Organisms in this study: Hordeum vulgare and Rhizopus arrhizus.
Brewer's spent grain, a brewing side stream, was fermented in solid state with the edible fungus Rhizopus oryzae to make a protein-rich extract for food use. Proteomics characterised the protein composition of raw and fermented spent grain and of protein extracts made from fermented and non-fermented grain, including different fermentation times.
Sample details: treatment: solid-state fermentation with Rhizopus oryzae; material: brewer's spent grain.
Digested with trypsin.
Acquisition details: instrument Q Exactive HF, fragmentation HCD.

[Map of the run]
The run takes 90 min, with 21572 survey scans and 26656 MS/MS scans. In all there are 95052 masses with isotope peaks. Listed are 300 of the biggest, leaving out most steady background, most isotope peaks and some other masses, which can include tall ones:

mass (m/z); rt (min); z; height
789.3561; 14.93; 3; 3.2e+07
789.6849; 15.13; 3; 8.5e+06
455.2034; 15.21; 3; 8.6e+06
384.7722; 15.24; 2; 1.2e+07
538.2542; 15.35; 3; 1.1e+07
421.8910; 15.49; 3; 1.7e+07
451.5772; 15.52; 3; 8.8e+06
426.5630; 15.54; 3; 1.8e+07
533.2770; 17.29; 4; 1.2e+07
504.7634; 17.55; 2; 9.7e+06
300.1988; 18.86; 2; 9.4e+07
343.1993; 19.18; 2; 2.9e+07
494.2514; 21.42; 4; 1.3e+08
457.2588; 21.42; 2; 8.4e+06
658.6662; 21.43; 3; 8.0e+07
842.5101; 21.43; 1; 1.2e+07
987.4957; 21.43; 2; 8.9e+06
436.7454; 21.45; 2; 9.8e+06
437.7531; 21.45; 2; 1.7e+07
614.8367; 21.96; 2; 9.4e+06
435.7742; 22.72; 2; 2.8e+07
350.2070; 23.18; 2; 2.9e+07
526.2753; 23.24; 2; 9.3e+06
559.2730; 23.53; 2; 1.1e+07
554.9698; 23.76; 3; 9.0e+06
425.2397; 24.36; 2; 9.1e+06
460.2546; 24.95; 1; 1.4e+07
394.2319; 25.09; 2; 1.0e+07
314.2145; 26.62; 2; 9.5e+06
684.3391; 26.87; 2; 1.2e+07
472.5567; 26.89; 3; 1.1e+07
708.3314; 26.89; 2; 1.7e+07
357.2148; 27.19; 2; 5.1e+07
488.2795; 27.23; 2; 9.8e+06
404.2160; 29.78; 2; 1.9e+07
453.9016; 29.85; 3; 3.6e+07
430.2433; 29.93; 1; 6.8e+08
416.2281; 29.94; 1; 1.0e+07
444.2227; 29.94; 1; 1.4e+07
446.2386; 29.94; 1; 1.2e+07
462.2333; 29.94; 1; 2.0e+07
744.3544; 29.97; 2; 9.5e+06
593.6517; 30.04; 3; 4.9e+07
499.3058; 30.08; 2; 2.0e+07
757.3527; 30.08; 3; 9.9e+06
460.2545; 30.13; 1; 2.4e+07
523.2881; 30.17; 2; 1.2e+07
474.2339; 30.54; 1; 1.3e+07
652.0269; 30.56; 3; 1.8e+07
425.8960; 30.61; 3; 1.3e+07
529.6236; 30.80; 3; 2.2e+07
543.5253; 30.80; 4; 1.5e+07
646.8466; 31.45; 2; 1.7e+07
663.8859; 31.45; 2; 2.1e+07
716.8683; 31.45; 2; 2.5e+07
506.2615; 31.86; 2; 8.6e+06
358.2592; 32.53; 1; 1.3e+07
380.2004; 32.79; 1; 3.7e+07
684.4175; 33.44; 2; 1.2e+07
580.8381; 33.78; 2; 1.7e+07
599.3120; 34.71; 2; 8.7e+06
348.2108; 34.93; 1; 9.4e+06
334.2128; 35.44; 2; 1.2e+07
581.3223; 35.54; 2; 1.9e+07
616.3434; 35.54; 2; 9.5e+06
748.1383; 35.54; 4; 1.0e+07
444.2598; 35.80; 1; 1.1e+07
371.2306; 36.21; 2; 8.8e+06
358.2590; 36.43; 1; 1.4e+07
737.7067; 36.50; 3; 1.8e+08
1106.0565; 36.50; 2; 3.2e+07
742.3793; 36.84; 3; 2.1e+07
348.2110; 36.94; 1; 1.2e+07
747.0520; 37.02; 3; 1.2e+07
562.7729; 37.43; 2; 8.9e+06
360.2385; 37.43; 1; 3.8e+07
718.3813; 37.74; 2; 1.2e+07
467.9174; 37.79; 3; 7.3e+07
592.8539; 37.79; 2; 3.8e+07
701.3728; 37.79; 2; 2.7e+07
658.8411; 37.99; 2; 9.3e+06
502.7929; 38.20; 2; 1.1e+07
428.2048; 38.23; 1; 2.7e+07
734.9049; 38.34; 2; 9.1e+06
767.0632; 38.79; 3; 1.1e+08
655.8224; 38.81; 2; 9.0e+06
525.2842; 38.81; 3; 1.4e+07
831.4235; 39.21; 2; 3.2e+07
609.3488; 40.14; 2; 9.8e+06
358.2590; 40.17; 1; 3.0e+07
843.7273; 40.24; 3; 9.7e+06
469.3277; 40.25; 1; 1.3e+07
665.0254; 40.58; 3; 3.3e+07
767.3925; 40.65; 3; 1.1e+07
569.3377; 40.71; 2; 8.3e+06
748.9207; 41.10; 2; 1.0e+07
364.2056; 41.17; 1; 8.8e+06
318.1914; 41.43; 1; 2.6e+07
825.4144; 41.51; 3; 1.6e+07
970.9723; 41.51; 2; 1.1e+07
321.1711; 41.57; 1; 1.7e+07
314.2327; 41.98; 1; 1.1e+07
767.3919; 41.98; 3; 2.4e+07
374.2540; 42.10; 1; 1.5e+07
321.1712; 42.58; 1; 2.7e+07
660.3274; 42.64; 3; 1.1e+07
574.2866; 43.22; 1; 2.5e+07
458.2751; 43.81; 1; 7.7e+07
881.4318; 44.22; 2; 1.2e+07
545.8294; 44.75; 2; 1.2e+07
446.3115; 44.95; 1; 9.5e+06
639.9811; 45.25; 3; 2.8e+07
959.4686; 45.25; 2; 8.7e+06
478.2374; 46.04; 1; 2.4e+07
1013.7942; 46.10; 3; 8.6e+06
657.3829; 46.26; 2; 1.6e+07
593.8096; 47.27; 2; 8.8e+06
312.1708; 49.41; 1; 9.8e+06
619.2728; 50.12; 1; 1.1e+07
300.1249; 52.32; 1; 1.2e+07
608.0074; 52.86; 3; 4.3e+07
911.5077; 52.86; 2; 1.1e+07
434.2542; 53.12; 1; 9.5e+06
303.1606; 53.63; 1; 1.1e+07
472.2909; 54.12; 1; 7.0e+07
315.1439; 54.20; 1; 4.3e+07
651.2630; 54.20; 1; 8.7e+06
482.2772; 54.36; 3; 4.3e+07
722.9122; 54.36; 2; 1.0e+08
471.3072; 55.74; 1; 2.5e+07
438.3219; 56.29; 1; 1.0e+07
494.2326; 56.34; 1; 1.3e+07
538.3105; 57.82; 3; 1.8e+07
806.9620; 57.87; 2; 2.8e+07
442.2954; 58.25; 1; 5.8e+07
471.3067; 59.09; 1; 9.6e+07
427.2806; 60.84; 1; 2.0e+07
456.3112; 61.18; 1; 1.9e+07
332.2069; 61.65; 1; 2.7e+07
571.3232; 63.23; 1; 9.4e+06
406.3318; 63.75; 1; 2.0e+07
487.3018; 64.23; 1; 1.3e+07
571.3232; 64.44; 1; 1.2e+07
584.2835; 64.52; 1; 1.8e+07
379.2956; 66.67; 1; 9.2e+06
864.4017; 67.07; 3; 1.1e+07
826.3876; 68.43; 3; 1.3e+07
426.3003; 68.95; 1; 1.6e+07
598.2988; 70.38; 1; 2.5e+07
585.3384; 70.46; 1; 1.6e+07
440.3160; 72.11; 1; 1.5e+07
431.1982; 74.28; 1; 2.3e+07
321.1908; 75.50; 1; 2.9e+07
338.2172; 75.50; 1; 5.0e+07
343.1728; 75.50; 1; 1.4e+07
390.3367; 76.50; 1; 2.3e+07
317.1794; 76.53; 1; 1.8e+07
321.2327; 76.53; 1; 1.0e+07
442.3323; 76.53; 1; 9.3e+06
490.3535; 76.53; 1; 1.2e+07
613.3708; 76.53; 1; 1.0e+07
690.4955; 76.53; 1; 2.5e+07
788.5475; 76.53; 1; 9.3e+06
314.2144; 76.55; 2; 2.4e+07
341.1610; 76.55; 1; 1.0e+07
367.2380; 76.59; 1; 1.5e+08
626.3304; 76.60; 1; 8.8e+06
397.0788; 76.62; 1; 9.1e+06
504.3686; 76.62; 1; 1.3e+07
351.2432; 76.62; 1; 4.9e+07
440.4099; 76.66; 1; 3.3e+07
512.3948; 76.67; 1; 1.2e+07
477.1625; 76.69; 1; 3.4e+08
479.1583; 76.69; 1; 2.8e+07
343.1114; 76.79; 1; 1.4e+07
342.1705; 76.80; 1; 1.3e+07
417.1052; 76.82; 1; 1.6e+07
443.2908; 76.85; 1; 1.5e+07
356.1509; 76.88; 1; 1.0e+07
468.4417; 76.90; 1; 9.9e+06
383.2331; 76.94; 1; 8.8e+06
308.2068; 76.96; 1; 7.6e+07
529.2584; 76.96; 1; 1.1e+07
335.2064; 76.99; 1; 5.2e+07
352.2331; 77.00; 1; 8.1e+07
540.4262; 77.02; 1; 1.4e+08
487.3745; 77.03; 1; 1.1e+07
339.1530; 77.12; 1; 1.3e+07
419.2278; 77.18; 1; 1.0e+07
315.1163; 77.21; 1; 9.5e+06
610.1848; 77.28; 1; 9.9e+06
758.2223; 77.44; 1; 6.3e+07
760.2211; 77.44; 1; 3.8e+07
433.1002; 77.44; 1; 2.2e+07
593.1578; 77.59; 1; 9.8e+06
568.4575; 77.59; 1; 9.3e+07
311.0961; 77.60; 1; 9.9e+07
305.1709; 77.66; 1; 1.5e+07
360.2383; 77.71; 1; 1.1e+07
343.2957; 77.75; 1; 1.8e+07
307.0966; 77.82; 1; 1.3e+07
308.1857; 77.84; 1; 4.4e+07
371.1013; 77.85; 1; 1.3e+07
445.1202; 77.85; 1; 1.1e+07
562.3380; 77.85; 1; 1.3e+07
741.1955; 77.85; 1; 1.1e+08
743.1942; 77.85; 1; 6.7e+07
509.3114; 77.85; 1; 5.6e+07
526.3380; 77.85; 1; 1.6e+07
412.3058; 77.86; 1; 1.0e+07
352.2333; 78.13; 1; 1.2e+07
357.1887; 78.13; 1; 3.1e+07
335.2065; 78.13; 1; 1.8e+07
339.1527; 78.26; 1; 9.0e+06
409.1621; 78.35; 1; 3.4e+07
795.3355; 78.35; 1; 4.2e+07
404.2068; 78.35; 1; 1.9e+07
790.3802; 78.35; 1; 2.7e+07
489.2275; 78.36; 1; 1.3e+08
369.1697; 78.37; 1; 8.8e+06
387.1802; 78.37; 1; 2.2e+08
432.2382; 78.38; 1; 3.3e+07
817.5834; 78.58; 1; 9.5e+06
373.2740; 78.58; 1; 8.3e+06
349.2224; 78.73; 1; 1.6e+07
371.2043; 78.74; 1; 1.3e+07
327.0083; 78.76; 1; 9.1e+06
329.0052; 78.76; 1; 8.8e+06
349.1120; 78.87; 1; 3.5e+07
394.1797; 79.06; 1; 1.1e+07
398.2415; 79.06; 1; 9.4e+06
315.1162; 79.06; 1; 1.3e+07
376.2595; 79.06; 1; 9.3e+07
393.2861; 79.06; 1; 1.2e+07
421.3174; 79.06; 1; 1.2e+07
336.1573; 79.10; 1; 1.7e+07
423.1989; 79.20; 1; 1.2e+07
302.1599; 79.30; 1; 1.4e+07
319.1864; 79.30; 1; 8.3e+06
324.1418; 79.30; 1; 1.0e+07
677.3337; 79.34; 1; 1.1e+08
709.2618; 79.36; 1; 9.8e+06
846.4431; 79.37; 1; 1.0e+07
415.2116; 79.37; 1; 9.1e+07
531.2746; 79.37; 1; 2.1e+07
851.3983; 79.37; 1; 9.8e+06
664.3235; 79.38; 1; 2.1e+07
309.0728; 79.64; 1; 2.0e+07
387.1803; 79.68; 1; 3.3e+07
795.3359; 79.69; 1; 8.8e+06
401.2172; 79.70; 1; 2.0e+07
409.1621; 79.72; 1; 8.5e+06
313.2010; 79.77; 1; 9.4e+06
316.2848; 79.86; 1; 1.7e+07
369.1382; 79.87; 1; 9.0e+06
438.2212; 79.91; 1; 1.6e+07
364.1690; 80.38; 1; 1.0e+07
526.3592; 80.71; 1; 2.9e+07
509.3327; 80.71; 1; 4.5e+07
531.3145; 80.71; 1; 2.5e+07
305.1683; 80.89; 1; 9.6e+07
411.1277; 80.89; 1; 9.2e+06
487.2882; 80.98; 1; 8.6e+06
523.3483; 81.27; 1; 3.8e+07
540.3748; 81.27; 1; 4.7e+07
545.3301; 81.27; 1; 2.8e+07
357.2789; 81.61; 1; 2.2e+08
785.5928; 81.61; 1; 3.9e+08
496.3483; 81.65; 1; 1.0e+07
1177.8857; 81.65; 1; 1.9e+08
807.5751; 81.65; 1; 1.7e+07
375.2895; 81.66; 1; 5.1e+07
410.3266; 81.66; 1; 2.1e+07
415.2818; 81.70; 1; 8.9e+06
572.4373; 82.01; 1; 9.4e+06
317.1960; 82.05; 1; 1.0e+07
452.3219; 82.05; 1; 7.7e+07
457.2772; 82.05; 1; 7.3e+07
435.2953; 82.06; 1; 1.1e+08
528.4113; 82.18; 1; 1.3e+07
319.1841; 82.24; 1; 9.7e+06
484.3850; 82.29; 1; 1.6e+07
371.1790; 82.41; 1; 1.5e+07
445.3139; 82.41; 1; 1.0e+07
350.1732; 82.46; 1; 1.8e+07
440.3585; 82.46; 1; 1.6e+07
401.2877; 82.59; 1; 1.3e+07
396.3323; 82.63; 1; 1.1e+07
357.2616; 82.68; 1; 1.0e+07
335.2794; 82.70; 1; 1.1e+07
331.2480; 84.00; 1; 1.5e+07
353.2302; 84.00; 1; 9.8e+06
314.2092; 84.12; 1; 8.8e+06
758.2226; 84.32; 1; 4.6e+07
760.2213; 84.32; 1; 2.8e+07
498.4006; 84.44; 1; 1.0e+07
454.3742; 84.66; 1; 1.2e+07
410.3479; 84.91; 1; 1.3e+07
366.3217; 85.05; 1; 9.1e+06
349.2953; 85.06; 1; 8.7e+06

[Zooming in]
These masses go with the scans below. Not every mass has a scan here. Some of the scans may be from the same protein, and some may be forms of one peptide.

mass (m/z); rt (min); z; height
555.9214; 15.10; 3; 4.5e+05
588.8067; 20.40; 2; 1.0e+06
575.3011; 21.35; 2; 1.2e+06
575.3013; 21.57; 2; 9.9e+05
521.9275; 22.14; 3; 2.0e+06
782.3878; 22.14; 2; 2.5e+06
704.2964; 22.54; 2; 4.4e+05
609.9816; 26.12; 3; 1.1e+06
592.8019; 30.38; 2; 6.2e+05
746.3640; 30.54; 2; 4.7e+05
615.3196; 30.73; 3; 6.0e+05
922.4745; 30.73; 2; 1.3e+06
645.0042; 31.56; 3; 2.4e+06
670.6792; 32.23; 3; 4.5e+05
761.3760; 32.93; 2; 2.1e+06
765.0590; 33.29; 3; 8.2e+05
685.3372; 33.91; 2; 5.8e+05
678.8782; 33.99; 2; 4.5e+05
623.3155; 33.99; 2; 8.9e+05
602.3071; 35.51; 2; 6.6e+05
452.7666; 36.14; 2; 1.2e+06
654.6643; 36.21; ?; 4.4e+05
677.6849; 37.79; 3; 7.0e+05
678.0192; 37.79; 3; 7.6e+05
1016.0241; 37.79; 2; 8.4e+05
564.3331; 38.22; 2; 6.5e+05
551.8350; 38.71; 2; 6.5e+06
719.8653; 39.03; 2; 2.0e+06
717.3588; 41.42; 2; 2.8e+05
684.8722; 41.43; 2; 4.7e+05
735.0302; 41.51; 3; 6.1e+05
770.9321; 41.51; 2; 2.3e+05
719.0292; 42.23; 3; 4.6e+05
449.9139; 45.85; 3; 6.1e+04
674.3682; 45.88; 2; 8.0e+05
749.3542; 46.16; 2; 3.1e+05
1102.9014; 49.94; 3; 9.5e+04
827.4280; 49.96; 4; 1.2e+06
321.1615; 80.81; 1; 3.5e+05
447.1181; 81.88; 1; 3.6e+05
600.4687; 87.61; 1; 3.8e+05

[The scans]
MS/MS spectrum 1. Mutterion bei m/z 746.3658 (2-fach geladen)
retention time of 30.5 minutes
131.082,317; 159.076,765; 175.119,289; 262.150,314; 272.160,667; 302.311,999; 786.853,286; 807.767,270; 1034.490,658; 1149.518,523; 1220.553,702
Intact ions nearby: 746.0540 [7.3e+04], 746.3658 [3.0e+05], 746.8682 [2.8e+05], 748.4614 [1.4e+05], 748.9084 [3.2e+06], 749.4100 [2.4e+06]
Rank 1: SALADGNTWNSLSR, fairly high
From: SHSP domain-containing protein (G6F51_001938, A0A9P6YL04)
Assignments:
131.082	a2
159.076	b2
175.119	y1
262.150	y2
272.160	b3
1034.490	y9
1149.518	y10
1220.553	y11

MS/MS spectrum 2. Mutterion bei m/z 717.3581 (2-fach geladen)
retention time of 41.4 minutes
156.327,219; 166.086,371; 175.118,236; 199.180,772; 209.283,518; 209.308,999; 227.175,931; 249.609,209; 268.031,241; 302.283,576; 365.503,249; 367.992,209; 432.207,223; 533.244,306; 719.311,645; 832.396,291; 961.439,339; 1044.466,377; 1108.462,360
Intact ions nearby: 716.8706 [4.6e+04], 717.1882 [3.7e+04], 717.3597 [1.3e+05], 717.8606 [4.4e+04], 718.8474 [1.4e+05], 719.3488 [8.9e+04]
Rank 1: LLVM[Oxidation]ELGEGWDR, high
From: Uncharacterized protein (G6F51_006242, A0A9P7CAT3)
Assignments:
175.118	y1
199.180	a2
227.175	b2
533.244	y4
719.311	y6
832.396	y7
961.439	y8
1044.466	y9-CH4SO
1108.462	y9

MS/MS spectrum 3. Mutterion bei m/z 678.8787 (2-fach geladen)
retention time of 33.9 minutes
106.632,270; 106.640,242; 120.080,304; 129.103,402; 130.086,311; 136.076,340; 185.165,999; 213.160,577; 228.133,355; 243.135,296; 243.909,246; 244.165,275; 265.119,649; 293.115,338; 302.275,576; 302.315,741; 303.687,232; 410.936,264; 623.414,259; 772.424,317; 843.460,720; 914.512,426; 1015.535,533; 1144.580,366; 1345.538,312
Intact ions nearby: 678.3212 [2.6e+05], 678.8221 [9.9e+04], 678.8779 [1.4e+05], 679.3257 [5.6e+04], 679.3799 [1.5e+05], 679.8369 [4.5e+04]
Rank 1: VLETAADALVAGAR, fairly high
From: Sterol 24-C-methyltransferase (G6F64_009245, A0A9P6X3Y6)
Assignments:
185.165	a2
213.160	b2
228.133	internal VAG
772.424	y8
843.460	y9
914.512	y10
1015.535	y11
1144.580	y12

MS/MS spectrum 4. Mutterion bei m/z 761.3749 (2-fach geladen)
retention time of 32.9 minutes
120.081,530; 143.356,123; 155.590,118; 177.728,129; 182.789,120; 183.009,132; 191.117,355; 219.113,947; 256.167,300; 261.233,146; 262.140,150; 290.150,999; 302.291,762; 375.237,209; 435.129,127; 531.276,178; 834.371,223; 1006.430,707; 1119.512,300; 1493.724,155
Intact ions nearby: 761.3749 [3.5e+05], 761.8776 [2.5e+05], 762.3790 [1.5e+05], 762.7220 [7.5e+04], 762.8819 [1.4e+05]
Rank 1: FAALLGDENTEVDK, fairly high
From: Hyaluronan/mRNA-binding protein domain-containing protein (G6F51_001316, A0A9P7CGU9)
Assignments:
120.081	Imm-F
191.117	a2
219.113	b2
256.167	internal AAL
262.140	y2
290.150	b3
834.371	y7
1006.430	y9
1119.512	y10

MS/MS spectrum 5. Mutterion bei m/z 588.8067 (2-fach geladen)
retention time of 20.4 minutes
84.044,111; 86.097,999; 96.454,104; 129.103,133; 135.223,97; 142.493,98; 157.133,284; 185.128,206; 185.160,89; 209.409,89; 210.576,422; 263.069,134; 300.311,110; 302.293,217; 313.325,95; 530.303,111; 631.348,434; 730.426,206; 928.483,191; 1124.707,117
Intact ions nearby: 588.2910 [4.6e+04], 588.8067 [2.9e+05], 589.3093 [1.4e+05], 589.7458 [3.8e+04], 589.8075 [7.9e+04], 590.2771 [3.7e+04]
Rank 1: LADM[Oxidation]VTQLNR, fairly high
From: Ferritin (G6F51_001025, A0A9P6YMX9)
Assignments:
84.044	Imm-Q-NH3
86.097	Imm-L/I
157.133	a2
185.128	b2
263.069	internal DM[Oxidation]
530.303	y4
631.348	y5
730.426	y6
928.483	y8-CH4SO

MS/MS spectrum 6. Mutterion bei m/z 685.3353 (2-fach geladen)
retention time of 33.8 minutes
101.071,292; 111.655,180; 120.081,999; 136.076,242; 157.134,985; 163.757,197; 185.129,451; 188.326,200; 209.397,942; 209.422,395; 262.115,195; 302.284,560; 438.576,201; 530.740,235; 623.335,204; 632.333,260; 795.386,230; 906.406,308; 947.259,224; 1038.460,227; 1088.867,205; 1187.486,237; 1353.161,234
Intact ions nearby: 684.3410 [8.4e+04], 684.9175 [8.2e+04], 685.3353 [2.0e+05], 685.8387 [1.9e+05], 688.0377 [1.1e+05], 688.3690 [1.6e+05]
Rank 1: AIFDQYGEEGLK, fairly high
From: J domain-containing protein (G6F64_004377, A0A9P6XCL3)
Assignments:
101.071	Imm-Q
120.081	Imm-F
136.076	Imm-Y
157.134	a2
185.129	b2
632.333	y6
795.386	y7
906.406	b8-H2O
1038.460	y9

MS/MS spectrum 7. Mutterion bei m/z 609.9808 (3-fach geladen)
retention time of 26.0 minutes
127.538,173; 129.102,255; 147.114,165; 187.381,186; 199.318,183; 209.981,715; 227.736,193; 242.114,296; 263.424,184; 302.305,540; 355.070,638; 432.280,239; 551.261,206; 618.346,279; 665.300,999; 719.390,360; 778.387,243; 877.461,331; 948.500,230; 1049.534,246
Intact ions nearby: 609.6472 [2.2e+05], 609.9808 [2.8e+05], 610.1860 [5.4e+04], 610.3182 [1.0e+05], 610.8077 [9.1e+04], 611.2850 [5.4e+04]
Rank 1: HAGDLGNITASATGEATLK isolated at M+1, high
From: Superoxide dismutase [Cu-Zn] (G6F51_004661, A0A9P6X0Y0)
Assignments:
129.102	y1-H2O
147.114	y1
432.280	y4
551.261	b6
618.346	y6
665.300	b7
719.390	y7
778.387	b8
877.461	y9
948.500	y10
1049.534	y11

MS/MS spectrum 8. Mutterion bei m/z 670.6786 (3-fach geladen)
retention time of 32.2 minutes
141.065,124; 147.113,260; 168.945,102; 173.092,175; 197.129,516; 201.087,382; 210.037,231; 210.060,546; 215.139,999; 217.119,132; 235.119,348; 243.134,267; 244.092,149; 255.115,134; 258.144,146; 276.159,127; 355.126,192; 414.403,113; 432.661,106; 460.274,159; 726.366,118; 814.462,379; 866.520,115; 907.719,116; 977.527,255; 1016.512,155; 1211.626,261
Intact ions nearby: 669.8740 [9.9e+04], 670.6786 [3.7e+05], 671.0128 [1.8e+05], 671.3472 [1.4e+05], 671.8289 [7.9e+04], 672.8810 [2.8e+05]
Rank 1: ELAEENLPHYPTGVALEK, fairly high
From: a variant or close relative of 2-oxoglutarate dehydrogenase, mitochondrial (G6F64_008476, A0A9P7BPZ6)
Assignments:
147.113	y1
173.092	internal AE-CO
201.087	internal AE
215.139	a2
235.119	internal PH
243.134	b2
244.092	internal EN
258.144	y2-H2O
276.159	y2
460.274	y4
814.462	y8
977.527	y9
1211.626	y11

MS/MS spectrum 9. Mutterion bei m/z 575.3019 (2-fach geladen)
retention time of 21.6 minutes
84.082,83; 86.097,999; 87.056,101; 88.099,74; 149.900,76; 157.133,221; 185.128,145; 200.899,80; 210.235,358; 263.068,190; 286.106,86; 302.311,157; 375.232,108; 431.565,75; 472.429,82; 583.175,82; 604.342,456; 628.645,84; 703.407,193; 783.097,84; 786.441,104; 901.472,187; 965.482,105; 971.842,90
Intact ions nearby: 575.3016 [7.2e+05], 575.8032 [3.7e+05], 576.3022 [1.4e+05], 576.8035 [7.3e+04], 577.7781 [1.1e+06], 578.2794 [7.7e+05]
Rank 1: LADM[Oxidation]VTQLSR, fairly high
From: a variant or close relative of Ferritin (G6F51_001025, A0A9P6YMX9)
Assignments:
86.097	Imm-L/I
157.133	a2
185.128	b2
263.068	internal DM[Oxidation]
375.232	y3
604.342	y5
703.407	y6
786.441	y7-CH4SO
901.472	y8-CH4SO
965.482	y8

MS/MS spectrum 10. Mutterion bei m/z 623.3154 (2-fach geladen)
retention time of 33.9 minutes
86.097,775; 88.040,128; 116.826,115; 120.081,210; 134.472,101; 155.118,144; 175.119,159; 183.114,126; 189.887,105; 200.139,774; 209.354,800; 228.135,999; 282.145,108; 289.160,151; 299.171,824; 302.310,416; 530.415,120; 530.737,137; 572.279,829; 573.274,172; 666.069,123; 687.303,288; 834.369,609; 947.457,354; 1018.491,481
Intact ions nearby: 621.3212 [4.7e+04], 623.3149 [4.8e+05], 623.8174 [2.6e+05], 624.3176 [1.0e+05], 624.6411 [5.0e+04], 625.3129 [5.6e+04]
Rank 1: NLALFDGPENR, low or NLAIFDGPENR, low
These differ only by I and L, which have the same mass.
From: Electron transfer flavoprotein-ubiquinone oxidoreductase (G6F51_006123, A0A9P7CBH6)
Assignments (top candidate):
86.097	Imm-L/I
88.040	Imm-D
120.081	Imm-F
175.119	y1
200.139	a2
228.135	b2
282.145	b3-NH3
289.160	y2
299.171	b3
572.279	y5
687.303	y6
834.369	y7
947.457	y8
1018.491	y9

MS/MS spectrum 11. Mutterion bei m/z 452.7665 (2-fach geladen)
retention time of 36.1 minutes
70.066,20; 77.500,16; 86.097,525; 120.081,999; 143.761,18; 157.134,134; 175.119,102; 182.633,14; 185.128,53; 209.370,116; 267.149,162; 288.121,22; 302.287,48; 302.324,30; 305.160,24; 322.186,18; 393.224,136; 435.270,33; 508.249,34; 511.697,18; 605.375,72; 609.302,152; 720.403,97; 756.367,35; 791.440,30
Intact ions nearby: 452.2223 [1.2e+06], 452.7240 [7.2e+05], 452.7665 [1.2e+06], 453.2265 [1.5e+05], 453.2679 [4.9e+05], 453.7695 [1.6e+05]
Rank 1: LADGLFLR, fairly high
From: Isocitrate dehydrogenase [NAD] subunit 1, mitochondrial (G6F51_003634, A0A9P7CDP8)
Assignments:
86.097	Imm-L/I
120.081	Imm-F
157.134	a2
175.119	y1
185.128	b2
435.270	y3
605.375	y5
720.403	y6
791.440	y7

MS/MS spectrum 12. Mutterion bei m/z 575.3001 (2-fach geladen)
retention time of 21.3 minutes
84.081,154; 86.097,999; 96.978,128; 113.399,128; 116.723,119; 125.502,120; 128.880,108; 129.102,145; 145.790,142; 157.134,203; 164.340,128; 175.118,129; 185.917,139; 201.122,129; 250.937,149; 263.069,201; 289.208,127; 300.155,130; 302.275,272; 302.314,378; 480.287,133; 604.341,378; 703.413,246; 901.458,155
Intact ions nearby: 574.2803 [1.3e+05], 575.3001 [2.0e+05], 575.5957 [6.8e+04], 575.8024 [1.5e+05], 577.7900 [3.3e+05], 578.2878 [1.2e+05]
Rank 1: LADM[Oxidation]VTQLSR, fairly high
From: a variant or close relative of Ferritin (G6F51_001025, A0A9P6YMX9)
Assignments:
86.097	Imm-L/I
157.134	a2
175.118	y1
201.122	internal VT
263.069	internal DM[Oxidation]
300.155	b3
604.341	y5
703.413	y6

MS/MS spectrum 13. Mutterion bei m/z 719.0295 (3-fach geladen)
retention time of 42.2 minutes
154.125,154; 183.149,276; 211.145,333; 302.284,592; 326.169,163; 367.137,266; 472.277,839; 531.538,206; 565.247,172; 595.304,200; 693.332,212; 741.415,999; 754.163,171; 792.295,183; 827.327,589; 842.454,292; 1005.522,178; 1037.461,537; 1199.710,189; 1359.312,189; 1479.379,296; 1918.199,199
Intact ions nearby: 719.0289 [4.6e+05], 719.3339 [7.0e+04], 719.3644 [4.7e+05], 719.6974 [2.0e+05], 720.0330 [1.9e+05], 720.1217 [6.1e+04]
Rank 1: NHDPTFDPLIYTPTAPLDK, fairly high
From: Galactose oxidase (G6F51_000963, A0A9P6YN07)
Assignments:
183.149	internal PL-CO
211.145	internal PL
326.169	internal DPL
367.137	b3
472.277	y4
565.247	b5
595.304	internal PTAPLD
741.415	y7
827.327	b7
842.454	y8
1005.522	y9
1037.461	b9

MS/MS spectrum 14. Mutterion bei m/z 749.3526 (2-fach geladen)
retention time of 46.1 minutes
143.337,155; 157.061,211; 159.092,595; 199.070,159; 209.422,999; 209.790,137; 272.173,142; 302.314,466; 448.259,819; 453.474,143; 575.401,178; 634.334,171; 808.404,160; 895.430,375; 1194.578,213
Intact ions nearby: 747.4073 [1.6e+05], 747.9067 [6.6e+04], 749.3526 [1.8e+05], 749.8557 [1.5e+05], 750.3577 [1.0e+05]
Rank 1: SSEWLSSSWPGFK, fairly high
From: 2-oxoglutarate dehydrogenase, mitochondrial (G6F64_008476, A0A9P7BPZ6)
Assignments:
157.061	b2-H2O
159.092	Imm-W
448.259	y4
634.334	y5
808.404	y7
895.430	y8
1194.578	y10

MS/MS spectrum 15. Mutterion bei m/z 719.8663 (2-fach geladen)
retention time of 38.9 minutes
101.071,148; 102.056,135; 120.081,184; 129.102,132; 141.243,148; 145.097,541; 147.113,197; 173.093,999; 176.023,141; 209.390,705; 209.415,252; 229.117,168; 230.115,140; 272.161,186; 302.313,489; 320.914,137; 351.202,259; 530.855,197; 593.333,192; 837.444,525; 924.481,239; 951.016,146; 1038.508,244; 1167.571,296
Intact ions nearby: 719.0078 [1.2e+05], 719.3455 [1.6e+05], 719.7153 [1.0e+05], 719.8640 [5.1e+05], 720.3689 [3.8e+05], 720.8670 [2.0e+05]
Rank 1: TAVENSPFLEGFK, high
From: Heat shock protein 90 (G6F64_010944, A0A9P6X0A0)
Assignments:
102.056	Imm-E
120.081	Imm-F
129.102	y1-H2O
145.097	a2
147.113	y1
173.093	b2
229.117	internal VE
272.161	b3
351.202	y3
593.333	y5
837.444	y7
924.481	y8
1167.571	y10

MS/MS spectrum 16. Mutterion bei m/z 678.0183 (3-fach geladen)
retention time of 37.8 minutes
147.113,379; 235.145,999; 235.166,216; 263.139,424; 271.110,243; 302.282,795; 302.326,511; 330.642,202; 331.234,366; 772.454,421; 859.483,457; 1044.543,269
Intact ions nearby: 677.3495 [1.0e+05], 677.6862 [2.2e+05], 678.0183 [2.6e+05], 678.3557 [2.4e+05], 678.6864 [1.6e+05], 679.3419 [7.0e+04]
Rank 1: YVGVEEGPGVNASGVDAVLAK isolated at M+1, fairly high
From: Derlin (G6F64_002789, A0A9P7BV25)
Assignments:
147.113	y1
235.145	a2
263.139	b2
331.234	y3
772.454	y8
859.483	y9

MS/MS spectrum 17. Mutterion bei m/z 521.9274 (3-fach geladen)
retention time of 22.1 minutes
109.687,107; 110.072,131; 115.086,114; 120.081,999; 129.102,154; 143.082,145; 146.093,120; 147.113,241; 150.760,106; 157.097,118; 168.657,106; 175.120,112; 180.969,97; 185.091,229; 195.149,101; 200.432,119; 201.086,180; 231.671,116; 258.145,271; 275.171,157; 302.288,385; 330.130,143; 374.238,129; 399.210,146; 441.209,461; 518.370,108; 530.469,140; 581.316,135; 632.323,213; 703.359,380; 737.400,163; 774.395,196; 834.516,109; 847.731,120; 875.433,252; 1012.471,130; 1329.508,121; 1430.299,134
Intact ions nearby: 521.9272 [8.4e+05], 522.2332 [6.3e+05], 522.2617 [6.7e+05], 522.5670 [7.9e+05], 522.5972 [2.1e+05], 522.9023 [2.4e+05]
Rank 1: PSQQFTTAAEEVQK, high
From: ACB domain-containing protein (G6F64_000648, A0A9P6XK60)
Assignments:
115.086	internal AA-CO
120.081	Imm-F
129.102	y1-H2O
143.082	internal AA
147.113	y1
157.097	a2
185.091	b2
201.086	internal AE
258.145	y2-NH3
275.171	y2
330.130	internal AEE
374.238	y3
441.209	b4
632.323	y5
703.359	y6
774.395	y7

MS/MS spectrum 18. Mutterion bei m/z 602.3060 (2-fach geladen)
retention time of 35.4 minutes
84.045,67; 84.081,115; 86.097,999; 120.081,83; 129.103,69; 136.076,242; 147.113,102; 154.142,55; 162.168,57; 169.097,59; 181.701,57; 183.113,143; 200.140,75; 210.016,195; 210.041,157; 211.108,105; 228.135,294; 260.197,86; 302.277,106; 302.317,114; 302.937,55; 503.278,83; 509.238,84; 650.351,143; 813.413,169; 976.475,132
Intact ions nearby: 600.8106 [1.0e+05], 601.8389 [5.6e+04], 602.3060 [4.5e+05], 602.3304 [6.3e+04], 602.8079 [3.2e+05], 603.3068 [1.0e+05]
Rank 1: LNYYFNELK, high
From: protein disulfide-isomerase (G6F51_007388, A0A9P7CA06)
Assignments:
84.045	Imm-E-H2O
84.081	Imm-K-NH3
86.097	Imm-L/I
120.081	Imm-F
129.103	y1-H2O
136.076	Imm-Y
147.113	y1
200.140	a2
211.108	b2-NH3
228.135	b2
260.197	y2
503.278	y4
650.351	y5
813.413	y6
976.475	y7

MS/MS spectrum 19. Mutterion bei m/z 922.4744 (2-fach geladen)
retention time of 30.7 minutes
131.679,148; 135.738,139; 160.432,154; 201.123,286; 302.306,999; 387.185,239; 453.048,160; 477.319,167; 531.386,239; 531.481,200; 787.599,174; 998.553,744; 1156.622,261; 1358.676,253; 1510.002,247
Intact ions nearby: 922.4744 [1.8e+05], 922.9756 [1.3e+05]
Rank 1: VTADVSDGTPEAQTLAIR, fairly high
From: RanBD1 domain-containing protein (G6F64_003410, A0A9P6XES8)
Assignments:
201.123	b2
387.185	b4
998.553	y9
1156.622	y11
1358.676	y13

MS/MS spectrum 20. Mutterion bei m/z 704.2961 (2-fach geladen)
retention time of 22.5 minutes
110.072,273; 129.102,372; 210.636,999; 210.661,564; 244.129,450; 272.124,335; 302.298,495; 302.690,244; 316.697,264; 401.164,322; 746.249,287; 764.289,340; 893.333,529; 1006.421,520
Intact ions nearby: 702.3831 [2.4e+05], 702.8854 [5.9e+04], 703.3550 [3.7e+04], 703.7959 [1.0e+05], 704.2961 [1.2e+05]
Rank 1: DGVELEEDEEDK isolated at M+1, fairly high
From: Heat shock protein 90 (G6F64_010944, A0A9P6X0A0)
Assignments:
129.102	y1-H2O
244.129	a3
272.124	b3
401.164	b4
764.289	y6
893.333	y7
1006.421	y8

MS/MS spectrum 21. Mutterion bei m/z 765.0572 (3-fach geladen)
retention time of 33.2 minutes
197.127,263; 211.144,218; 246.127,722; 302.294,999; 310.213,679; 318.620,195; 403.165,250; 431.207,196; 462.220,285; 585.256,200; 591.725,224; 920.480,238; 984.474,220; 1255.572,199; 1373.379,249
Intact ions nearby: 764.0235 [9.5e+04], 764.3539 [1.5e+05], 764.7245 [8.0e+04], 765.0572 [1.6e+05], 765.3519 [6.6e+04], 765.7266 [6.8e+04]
Rank 1: LPVLPGDGISGSAGSPEVIDHM[Oxidation]K isolated at M+1, low
From: 2-oxoglutarate dehydrogenase, mitochondrial (G6F64_008476, A0A9P7BPZ6), if the peptide is right
Assignments:
211.144	b2
310.213	b3
431.207	y3
920.480	y8-CH4SO
984.474	y8

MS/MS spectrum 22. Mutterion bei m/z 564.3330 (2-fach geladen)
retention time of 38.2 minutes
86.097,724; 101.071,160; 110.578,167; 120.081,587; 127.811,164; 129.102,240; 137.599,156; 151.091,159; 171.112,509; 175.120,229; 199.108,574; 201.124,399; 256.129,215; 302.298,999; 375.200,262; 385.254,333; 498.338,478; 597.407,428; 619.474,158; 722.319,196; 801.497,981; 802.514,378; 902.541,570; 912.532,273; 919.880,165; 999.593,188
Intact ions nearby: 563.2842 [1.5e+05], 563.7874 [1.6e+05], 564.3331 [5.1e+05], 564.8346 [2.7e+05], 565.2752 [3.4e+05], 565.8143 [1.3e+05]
Rank 1: GAPTGFVIPIR, high
From: C-1-tetrahydrofolate synthase, cytoplasmic (G6F51_001772, A0A9P7CFQ9)
Assignments:
86.097	Imm-L/I
101.071	a2
120.081	Imm-F
171.112	internal PT-CO
175.120	y1
199.108	internal PT
256.129	internal PTG
385.254	y3
498.338	y4
597.407	y5
801.497	y7
902.541	y8
999.593	y9

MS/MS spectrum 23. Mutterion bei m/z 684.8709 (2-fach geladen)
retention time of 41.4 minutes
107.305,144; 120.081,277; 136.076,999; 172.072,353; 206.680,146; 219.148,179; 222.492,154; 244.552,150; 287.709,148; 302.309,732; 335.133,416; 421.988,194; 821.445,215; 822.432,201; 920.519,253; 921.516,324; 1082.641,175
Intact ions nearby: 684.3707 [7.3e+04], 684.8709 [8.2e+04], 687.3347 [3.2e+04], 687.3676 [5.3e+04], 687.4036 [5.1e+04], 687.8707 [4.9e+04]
Rank 1: GNYIVSLNNFVK isolated at M+1, fairly high
From: Electron transfer flavoprotein-ubiquinone oxidoreductase (G6F51_006123, A0A9P7CBH6)
Assignments:
120.081	Imm-F
136.076	Imm-Y
172.072	b2
335.133	b3
821.445	y7
920.519	y8
921.516	y8 iso1

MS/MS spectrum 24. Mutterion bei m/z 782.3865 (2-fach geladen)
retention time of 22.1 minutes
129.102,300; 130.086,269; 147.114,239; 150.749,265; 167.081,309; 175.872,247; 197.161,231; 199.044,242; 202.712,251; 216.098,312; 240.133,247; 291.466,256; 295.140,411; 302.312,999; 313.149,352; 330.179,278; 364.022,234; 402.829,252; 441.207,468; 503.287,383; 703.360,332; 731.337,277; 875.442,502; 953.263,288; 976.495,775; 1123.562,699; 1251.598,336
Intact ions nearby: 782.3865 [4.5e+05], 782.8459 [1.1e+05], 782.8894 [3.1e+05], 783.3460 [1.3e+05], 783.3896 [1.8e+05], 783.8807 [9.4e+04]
Same neutral mass as scan 17, in a different charge state and at about the same time. Recurring here: scan 17's b4, y1 and y6.
Rank 1: PSQQFTTAAEEVQK, high
From: ACB domain-containing protein (G6F64_000648, A0A9P6XK60)
Assignments:
129.102	y1-H2O
130.086	y1-NH3
147.114	y1
167.081	b2-H2O
216.098	internal SQ
295.140	b3-H2O
313.149	b3
441.207	b4
503.287	y4
703.360	y6
875.442	y8
976.495	y9
1123.562	y10
1251.598	y11

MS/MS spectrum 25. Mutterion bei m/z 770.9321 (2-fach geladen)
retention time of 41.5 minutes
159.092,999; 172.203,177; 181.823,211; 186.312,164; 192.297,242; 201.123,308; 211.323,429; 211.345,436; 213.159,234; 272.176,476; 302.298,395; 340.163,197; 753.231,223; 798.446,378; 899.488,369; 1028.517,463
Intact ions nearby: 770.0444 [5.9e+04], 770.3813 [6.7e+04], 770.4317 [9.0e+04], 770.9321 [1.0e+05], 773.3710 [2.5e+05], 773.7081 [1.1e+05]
Rank 1: LVWIETPTNPTLR isolated at M+1, medium
From: cystathionine gamma-lyase (G6F51_006325, A0A9P7CB44), if the peptide is right
Assignments:
159.092	Imm-W
213.159	b2
798.446	y7
899.488	y8
1028.517	y9

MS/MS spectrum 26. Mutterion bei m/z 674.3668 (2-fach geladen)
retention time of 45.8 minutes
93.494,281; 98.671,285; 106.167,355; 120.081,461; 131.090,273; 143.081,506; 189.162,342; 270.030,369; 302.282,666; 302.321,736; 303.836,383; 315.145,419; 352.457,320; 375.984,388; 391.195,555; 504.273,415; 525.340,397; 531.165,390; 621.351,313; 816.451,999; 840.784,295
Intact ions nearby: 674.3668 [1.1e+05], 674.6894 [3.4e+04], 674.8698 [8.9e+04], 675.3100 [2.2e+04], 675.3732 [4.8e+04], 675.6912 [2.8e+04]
Rank 1: AAEFIAQLISER, fairly high
From: Gelsolin-like domain-containing protein (G6F64_005582, A0A9P7BSN2)
Assignments:
120.081	Imm-F
143.081	b2
391.195	y3
504.273	y4
816.451	y7

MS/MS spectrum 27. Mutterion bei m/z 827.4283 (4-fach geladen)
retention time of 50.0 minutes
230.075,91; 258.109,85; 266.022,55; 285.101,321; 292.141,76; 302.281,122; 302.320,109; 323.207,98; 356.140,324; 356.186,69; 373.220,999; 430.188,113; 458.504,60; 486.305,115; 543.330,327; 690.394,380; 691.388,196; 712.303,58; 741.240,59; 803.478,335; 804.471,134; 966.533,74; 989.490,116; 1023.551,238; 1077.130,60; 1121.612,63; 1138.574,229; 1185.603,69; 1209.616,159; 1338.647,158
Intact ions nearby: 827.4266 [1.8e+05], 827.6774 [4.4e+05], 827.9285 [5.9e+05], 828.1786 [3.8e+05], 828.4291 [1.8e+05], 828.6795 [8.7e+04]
Rank 1: M[Oxidation]HAPPKPDVPVITVNDLQEADGYLFGIPTR, fairly high
From: Flavodoxin-like domain-containing protein (G6F51_007523, A0A9P6Y8H2)
Assignments:
230.075	internal ND
258.109	internal QE
285.101	b2
292.141	b3-CH4SO
323.207	internal PPK
356.140	b3
356.186	y3-NH3
373.220	y3
486.305	y4
543.330	y5
690.394	y6
803.478	y7
966.533	y8
989.490	b9
1023.551	y9
1121.612	b11-CH4SO
1138.574	y10
1185.603	b11
1209.616	y11
1338.647	y12

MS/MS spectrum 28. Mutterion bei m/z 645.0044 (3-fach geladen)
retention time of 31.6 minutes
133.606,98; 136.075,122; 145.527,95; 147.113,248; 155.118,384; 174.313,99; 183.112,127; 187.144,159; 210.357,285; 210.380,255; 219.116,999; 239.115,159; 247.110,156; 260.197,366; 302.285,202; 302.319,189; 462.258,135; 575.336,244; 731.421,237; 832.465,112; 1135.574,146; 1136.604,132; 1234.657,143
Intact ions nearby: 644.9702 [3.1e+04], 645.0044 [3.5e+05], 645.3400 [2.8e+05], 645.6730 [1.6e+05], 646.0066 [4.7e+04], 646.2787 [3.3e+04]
Rank 1: M[Oxidation]VTITHVDTSTGVLSDIK, high
From: alanine--glyoxylate transaminase (G6F51_003004, A0A9P6YJS0)
Assignments:
147.113	y1
183.112	b2-CH4SO
219.116	a2
239.115	internal TH
247.110	b2
260.197	y2
462.258	y4
575.336	y5
731.421	y7
832.465	y8
1135.574	y11
1234.657	y12

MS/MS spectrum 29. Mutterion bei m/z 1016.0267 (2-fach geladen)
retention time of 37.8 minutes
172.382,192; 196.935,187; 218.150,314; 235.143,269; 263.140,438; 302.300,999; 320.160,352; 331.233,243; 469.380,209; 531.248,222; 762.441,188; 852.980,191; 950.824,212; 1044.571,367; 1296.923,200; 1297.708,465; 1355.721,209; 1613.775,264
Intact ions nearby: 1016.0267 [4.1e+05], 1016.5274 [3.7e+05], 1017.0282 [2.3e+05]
Rank 1: YVGVEEGPGVNASGVDAVLAK, fairly high
From: Derlin (G6F64_002789, A0A9P7BV25)
Assignments:
218.150	y2
235.143	a2
263.140	b2
320.160	b3
331.233	y3
1044.571	y11
1297.708	y14

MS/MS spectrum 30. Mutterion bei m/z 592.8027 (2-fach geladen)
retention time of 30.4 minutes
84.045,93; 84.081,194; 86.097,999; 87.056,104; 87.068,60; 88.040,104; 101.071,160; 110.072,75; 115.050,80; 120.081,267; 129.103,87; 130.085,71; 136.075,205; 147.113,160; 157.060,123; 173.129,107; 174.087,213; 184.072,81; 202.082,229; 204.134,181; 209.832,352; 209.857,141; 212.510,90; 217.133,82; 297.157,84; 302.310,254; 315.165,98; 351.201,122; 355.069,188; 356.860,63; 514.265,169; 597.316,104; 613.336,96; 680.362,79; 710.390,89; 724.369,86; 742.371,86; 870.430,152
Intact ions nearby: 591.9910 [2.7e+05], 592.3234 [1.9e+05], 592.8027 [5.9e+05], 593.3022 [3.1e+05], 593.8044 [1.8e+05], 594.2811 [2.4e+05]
Rank 1: NSLQEVYFGK, high
From: F-actin-capping protein subunit beta (G6F51_003659, A0A9P7CDY2)
Assignments:
84.045	Imm-E-H2O
84.081	Imm-K-NH3
86.097	Imm-L/I
87.056	a1
101.071	Imm-Q
120.081	Imm-F
129.103	y1-H2O
130.085	y1-NH3
136.075	Imm-Y
147.113	y1
174.087	a2
184.072	b2-H2O
202.082	b2
204.134	y2
297.157	b3-H2O
315.165	b3
351.201	y3
514.265	y4
613.336	y5
724.369	y6-H2O
742.371	y6
870.430	y7

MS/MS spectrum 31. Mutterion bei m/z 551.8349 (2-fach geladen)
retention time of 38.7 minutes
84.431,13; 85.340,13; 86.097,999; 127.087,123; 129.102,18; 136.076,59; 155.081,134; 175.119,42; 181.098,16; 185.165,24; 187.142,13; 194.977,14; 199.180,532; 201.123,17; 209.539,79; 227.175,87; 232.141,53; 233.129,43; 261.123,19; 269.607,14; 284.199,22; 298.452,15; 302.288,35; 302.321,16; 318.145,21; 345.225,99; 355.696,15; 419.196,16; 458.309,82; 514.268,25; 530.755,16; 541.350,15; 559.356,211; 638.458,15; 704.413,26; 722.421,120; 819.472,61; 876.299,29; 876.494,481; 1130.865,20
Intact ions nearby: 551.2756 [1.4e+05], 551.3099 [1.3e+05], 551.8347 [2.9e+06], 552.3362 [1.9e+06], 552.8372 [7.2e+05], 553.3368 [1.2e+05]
Rank 1: LIGPYTIIGR, high
From: Superoxide dismutase [Cu-Zn] (G6F51_004661, A0A9P6X0Y0)
Assignments:
86.097	Imm-L/I
127.087	internal GP-CO
136.076	Imm-Y
155.081	internal GP
175.119	y1
199.180	a2
227.175	b2
232.141	y2
233.129	internal PY-CO
261.123	internal PY
284.199	b3
318.145	internal GPY
345.225	y3
419.196	internal GPYT
458.309	y4
541.350	y5-H2O
559.356	y5
704.413	y6-H2O
722.421	y6
819.472	y7
876.494	y8

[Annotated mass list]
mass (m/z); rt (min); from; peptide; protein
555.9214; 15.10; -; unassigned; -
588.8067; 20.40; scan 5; LADM[Oxidation]VTQLNR; Ferritin (A0A9P6YMX9)
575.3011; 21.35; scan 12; LADM[Oxidation]VTQLSR; a variant or close relative of Ferritin (A0A9P6YMX9)
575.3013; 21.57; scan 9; LADM[Oxidation]VTQLSR; a variant or close relative of Ferritin (A0A9P6YMX9)
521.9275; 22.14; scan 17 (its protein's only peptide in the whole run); PSQQFTTAAEEVQK; ACB domain-containing protein (A0A9P6XK60) (rests on one peptide)
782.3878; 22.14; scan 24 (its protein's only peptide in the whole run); PSQQFTTAAEEVQK; ACB domain-containing protein (A0A9P6XK60) (rests on one peptide)
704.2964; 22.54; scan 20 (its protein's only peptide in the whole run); DGVELEEDEEDK isolated at M+1; Heat shock protein 90 (A0A9P6X0A0) (rests on one peptide)
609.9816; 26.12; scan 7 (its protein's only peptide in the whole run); HAGDLGNITASATGEATLK isolated at M+1; Superoxide dismutase [Cu-Zn] (A0A9P6X0Y0) (rests on one peptide)
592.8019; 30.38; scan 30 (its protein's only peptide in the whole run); NSLQEVYFGK; F-actin-capping protein subunit beta (A0A9P7CDY2) (rests on one peptide)
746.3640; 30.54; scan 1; SALADGNTWNSLSR; SHSP domain-containing protein (A0A9P6YL04)
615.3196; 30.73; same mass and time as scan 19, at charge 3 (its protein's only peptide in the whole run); VTADVSDGTPEAQTLAIR; RanBD1 domain-containing protein (A0A9P6XES8) (rests on one peptide)
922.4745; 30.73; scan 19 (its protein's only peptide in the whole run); VTADVSDGTPEAQTLAIR; RanBD1 domain-containing protein (A0A9P6XES8) (rests on one peptide)
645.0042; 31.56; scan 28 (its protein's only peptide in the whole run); M[Oxidation]VTITHVDTSTGVLSDIK; alanine--glyoxylate transaminase (A0A9P6YJS0) (rests on one peptide)
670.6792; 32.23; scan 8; ELAEENLPHYPTGVALEK; a variant or close relative of 2-oxoglutarate dehydrogenase, mitochondrial (A0A9P7BPZ6)
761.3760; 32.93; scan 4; FAALLGDENTEVDK; Hyaluronan/mRNA-binding protein domain-containing protein (A0A9P7CGU9)
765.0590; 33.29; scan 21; LPVLPGDGISGSAGSPEVIDHM[Oxidation]K isolated at M+1 (uncertain); 2-oxoglutarate dehydrogenase, mitochondrial (A0A9P7BPZ6), if the peptide is right
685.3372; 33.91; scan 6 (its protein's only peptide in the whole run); AIFDQYGEEGLK; J domain-containing protein (A0A9P6XCL3) (rests on one peptide)
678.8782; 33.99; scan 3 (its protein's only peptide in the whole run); VLETAADALVAGAR; Sterol 24-C-methyltransferase (A0A9P6X3Y6) (rests on one peptide)
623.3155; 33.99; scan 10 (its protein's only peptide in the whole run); NLALFDGPENR (I or L uncertain); Electron transfer flavoprotein-ubiquinone oxidoreductase (A0A9P7CBH6) (rests on one peptide)
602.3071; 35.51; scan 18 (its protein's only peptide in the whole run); LNYYFNELK; protein disulfide-isomerase (A0A9P7CA06) (rests on one peptide)
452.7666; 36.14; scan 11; LADGLFLR; Isocitrate dehydrogenase [NAD] subunit 1, mitochondrial (A0A9P7CDP8)
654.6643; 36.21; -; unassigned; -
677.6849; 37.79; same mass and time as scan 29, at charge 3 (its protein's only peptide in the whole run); YVGVEEGPGVNASGVDAVLAK; Derlin (A0A9P7BV25) (rests on one peptide)
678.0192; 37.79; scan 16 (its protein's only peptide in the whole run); YVGVEEGPGVNASGVDAVLAK isolated at M+1; Derlin (A0A9P7BV25) (rests on one peptide)
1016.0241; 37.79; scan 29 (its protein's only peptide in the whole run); YVGVEEGPGVNASGVDAVLAK; Derlin (A0A9P7BV25) (rests on one peptide)
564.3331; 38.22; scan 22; GAPTGFVIPIR; C-1-tetrahydrofolate synthase, cytoplasmic (A0A9P7CFQ9)
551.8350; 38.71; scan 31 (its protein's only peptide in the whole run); LIGPYTIIGR; Superoxide dismutase [Cu-Zn] (A0A9P6X0Y0) (rests on one peptide)
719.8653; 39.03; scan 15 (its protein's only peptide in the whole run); TAVENSPFLEGFK; Heat shock protein 90 (A0A9P6X0A0) (rests on one peptide)
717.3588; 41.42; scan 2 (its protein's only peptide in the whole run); LLVM[Oxidation]ELGEGWDR; Uncharacterized protein (A0A9P7CAT3) (rests on one peptide)
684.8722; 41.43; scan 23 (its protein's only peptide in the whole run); GNYIVSLNNFVK isolated at M+1; Electron transfer flavoprotein-ubiquinone oxidoreductase (A0A9P7CBH6) (rests on one peptide)
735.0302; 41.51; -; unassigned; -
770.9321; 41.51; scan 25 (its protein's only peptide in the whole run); LVWIETPTNPTLR isolated at M+1 (uncertain); cystathionine gamma-lyase (A0A9P7CB44), if the peptide is right (rests on one peptide)
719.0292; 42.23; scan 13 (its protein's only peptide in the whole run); NHDPTFDPLIYTPTAPLDK; Galactose oxidase (A0A9P6YN07) (rests on one peptide)
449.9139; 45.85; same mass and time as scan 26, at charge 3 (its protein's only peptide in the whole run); AAEFIAQLISER; Gelsolin-like domain-containing protein (A0A9P7BSN2) (rests on one peptide)
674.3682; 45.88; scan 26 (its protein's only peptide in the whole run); AAEFIAQLISER; Gelsolin-like domain-containing protein (A0A9P7BSN2) (rests on one peptide)
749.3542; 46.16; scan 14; SSEWLSSSWPGFK; 2-oxoglutarate dehydrogenase, mitochondrial (A0A9P7BPZ6)
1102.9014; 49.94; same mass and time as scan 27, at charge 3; M[Oxidation]HAPPKPDVPVITVNDLQEADGYLFGIPTR; Flavodoxin-like domain-containing protein (A0A9P6Y8H2)
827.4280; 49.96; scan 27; M[Oxidation]HAPPKPDVPVITVNDLQEADGYLFGIPTR; Flavodoxin-like domain-containing protein (A0A9P6Y8H2)
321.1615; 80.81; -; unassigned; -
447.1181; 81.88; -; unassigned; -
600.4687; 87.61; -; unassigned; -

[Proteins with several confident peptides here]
- Scans 5, 9 and 12: 2 peptides of Ferritin (G6F51_001025, A0A9P6YMX9) or of its close relatives.
- Scans 7 and 31: 2 peptides of Superoxide dismutase [Cu-Zn] (G6F51_004661, A0A9P6X0Y0). These scans cover residues 79-97 and 105-114 of its 152 residues.
- Scans 8 and 14: 2 peptides of 2-oxoglutarate dehydrogenase, mitochondrial (G6F64_008476, A0A9P7BPZ6) or of its close relatives. Scan 21 may belong here too.
- Scans 10 and 23: 2 peptides of Electron transfer flavoprotein-ubiquinone oxidoreductase (G6F51_006123, A0A9P7CBH6). These scans cover residues 171-182 and 545-555 of its 614 residues.
- Scans 15 and 20: 2 peptides of Heat shock protein 90 (G6F64_010944, A0A9P6X0A0). These scans cover residues 78-90 and 125-136 of its 304 residues.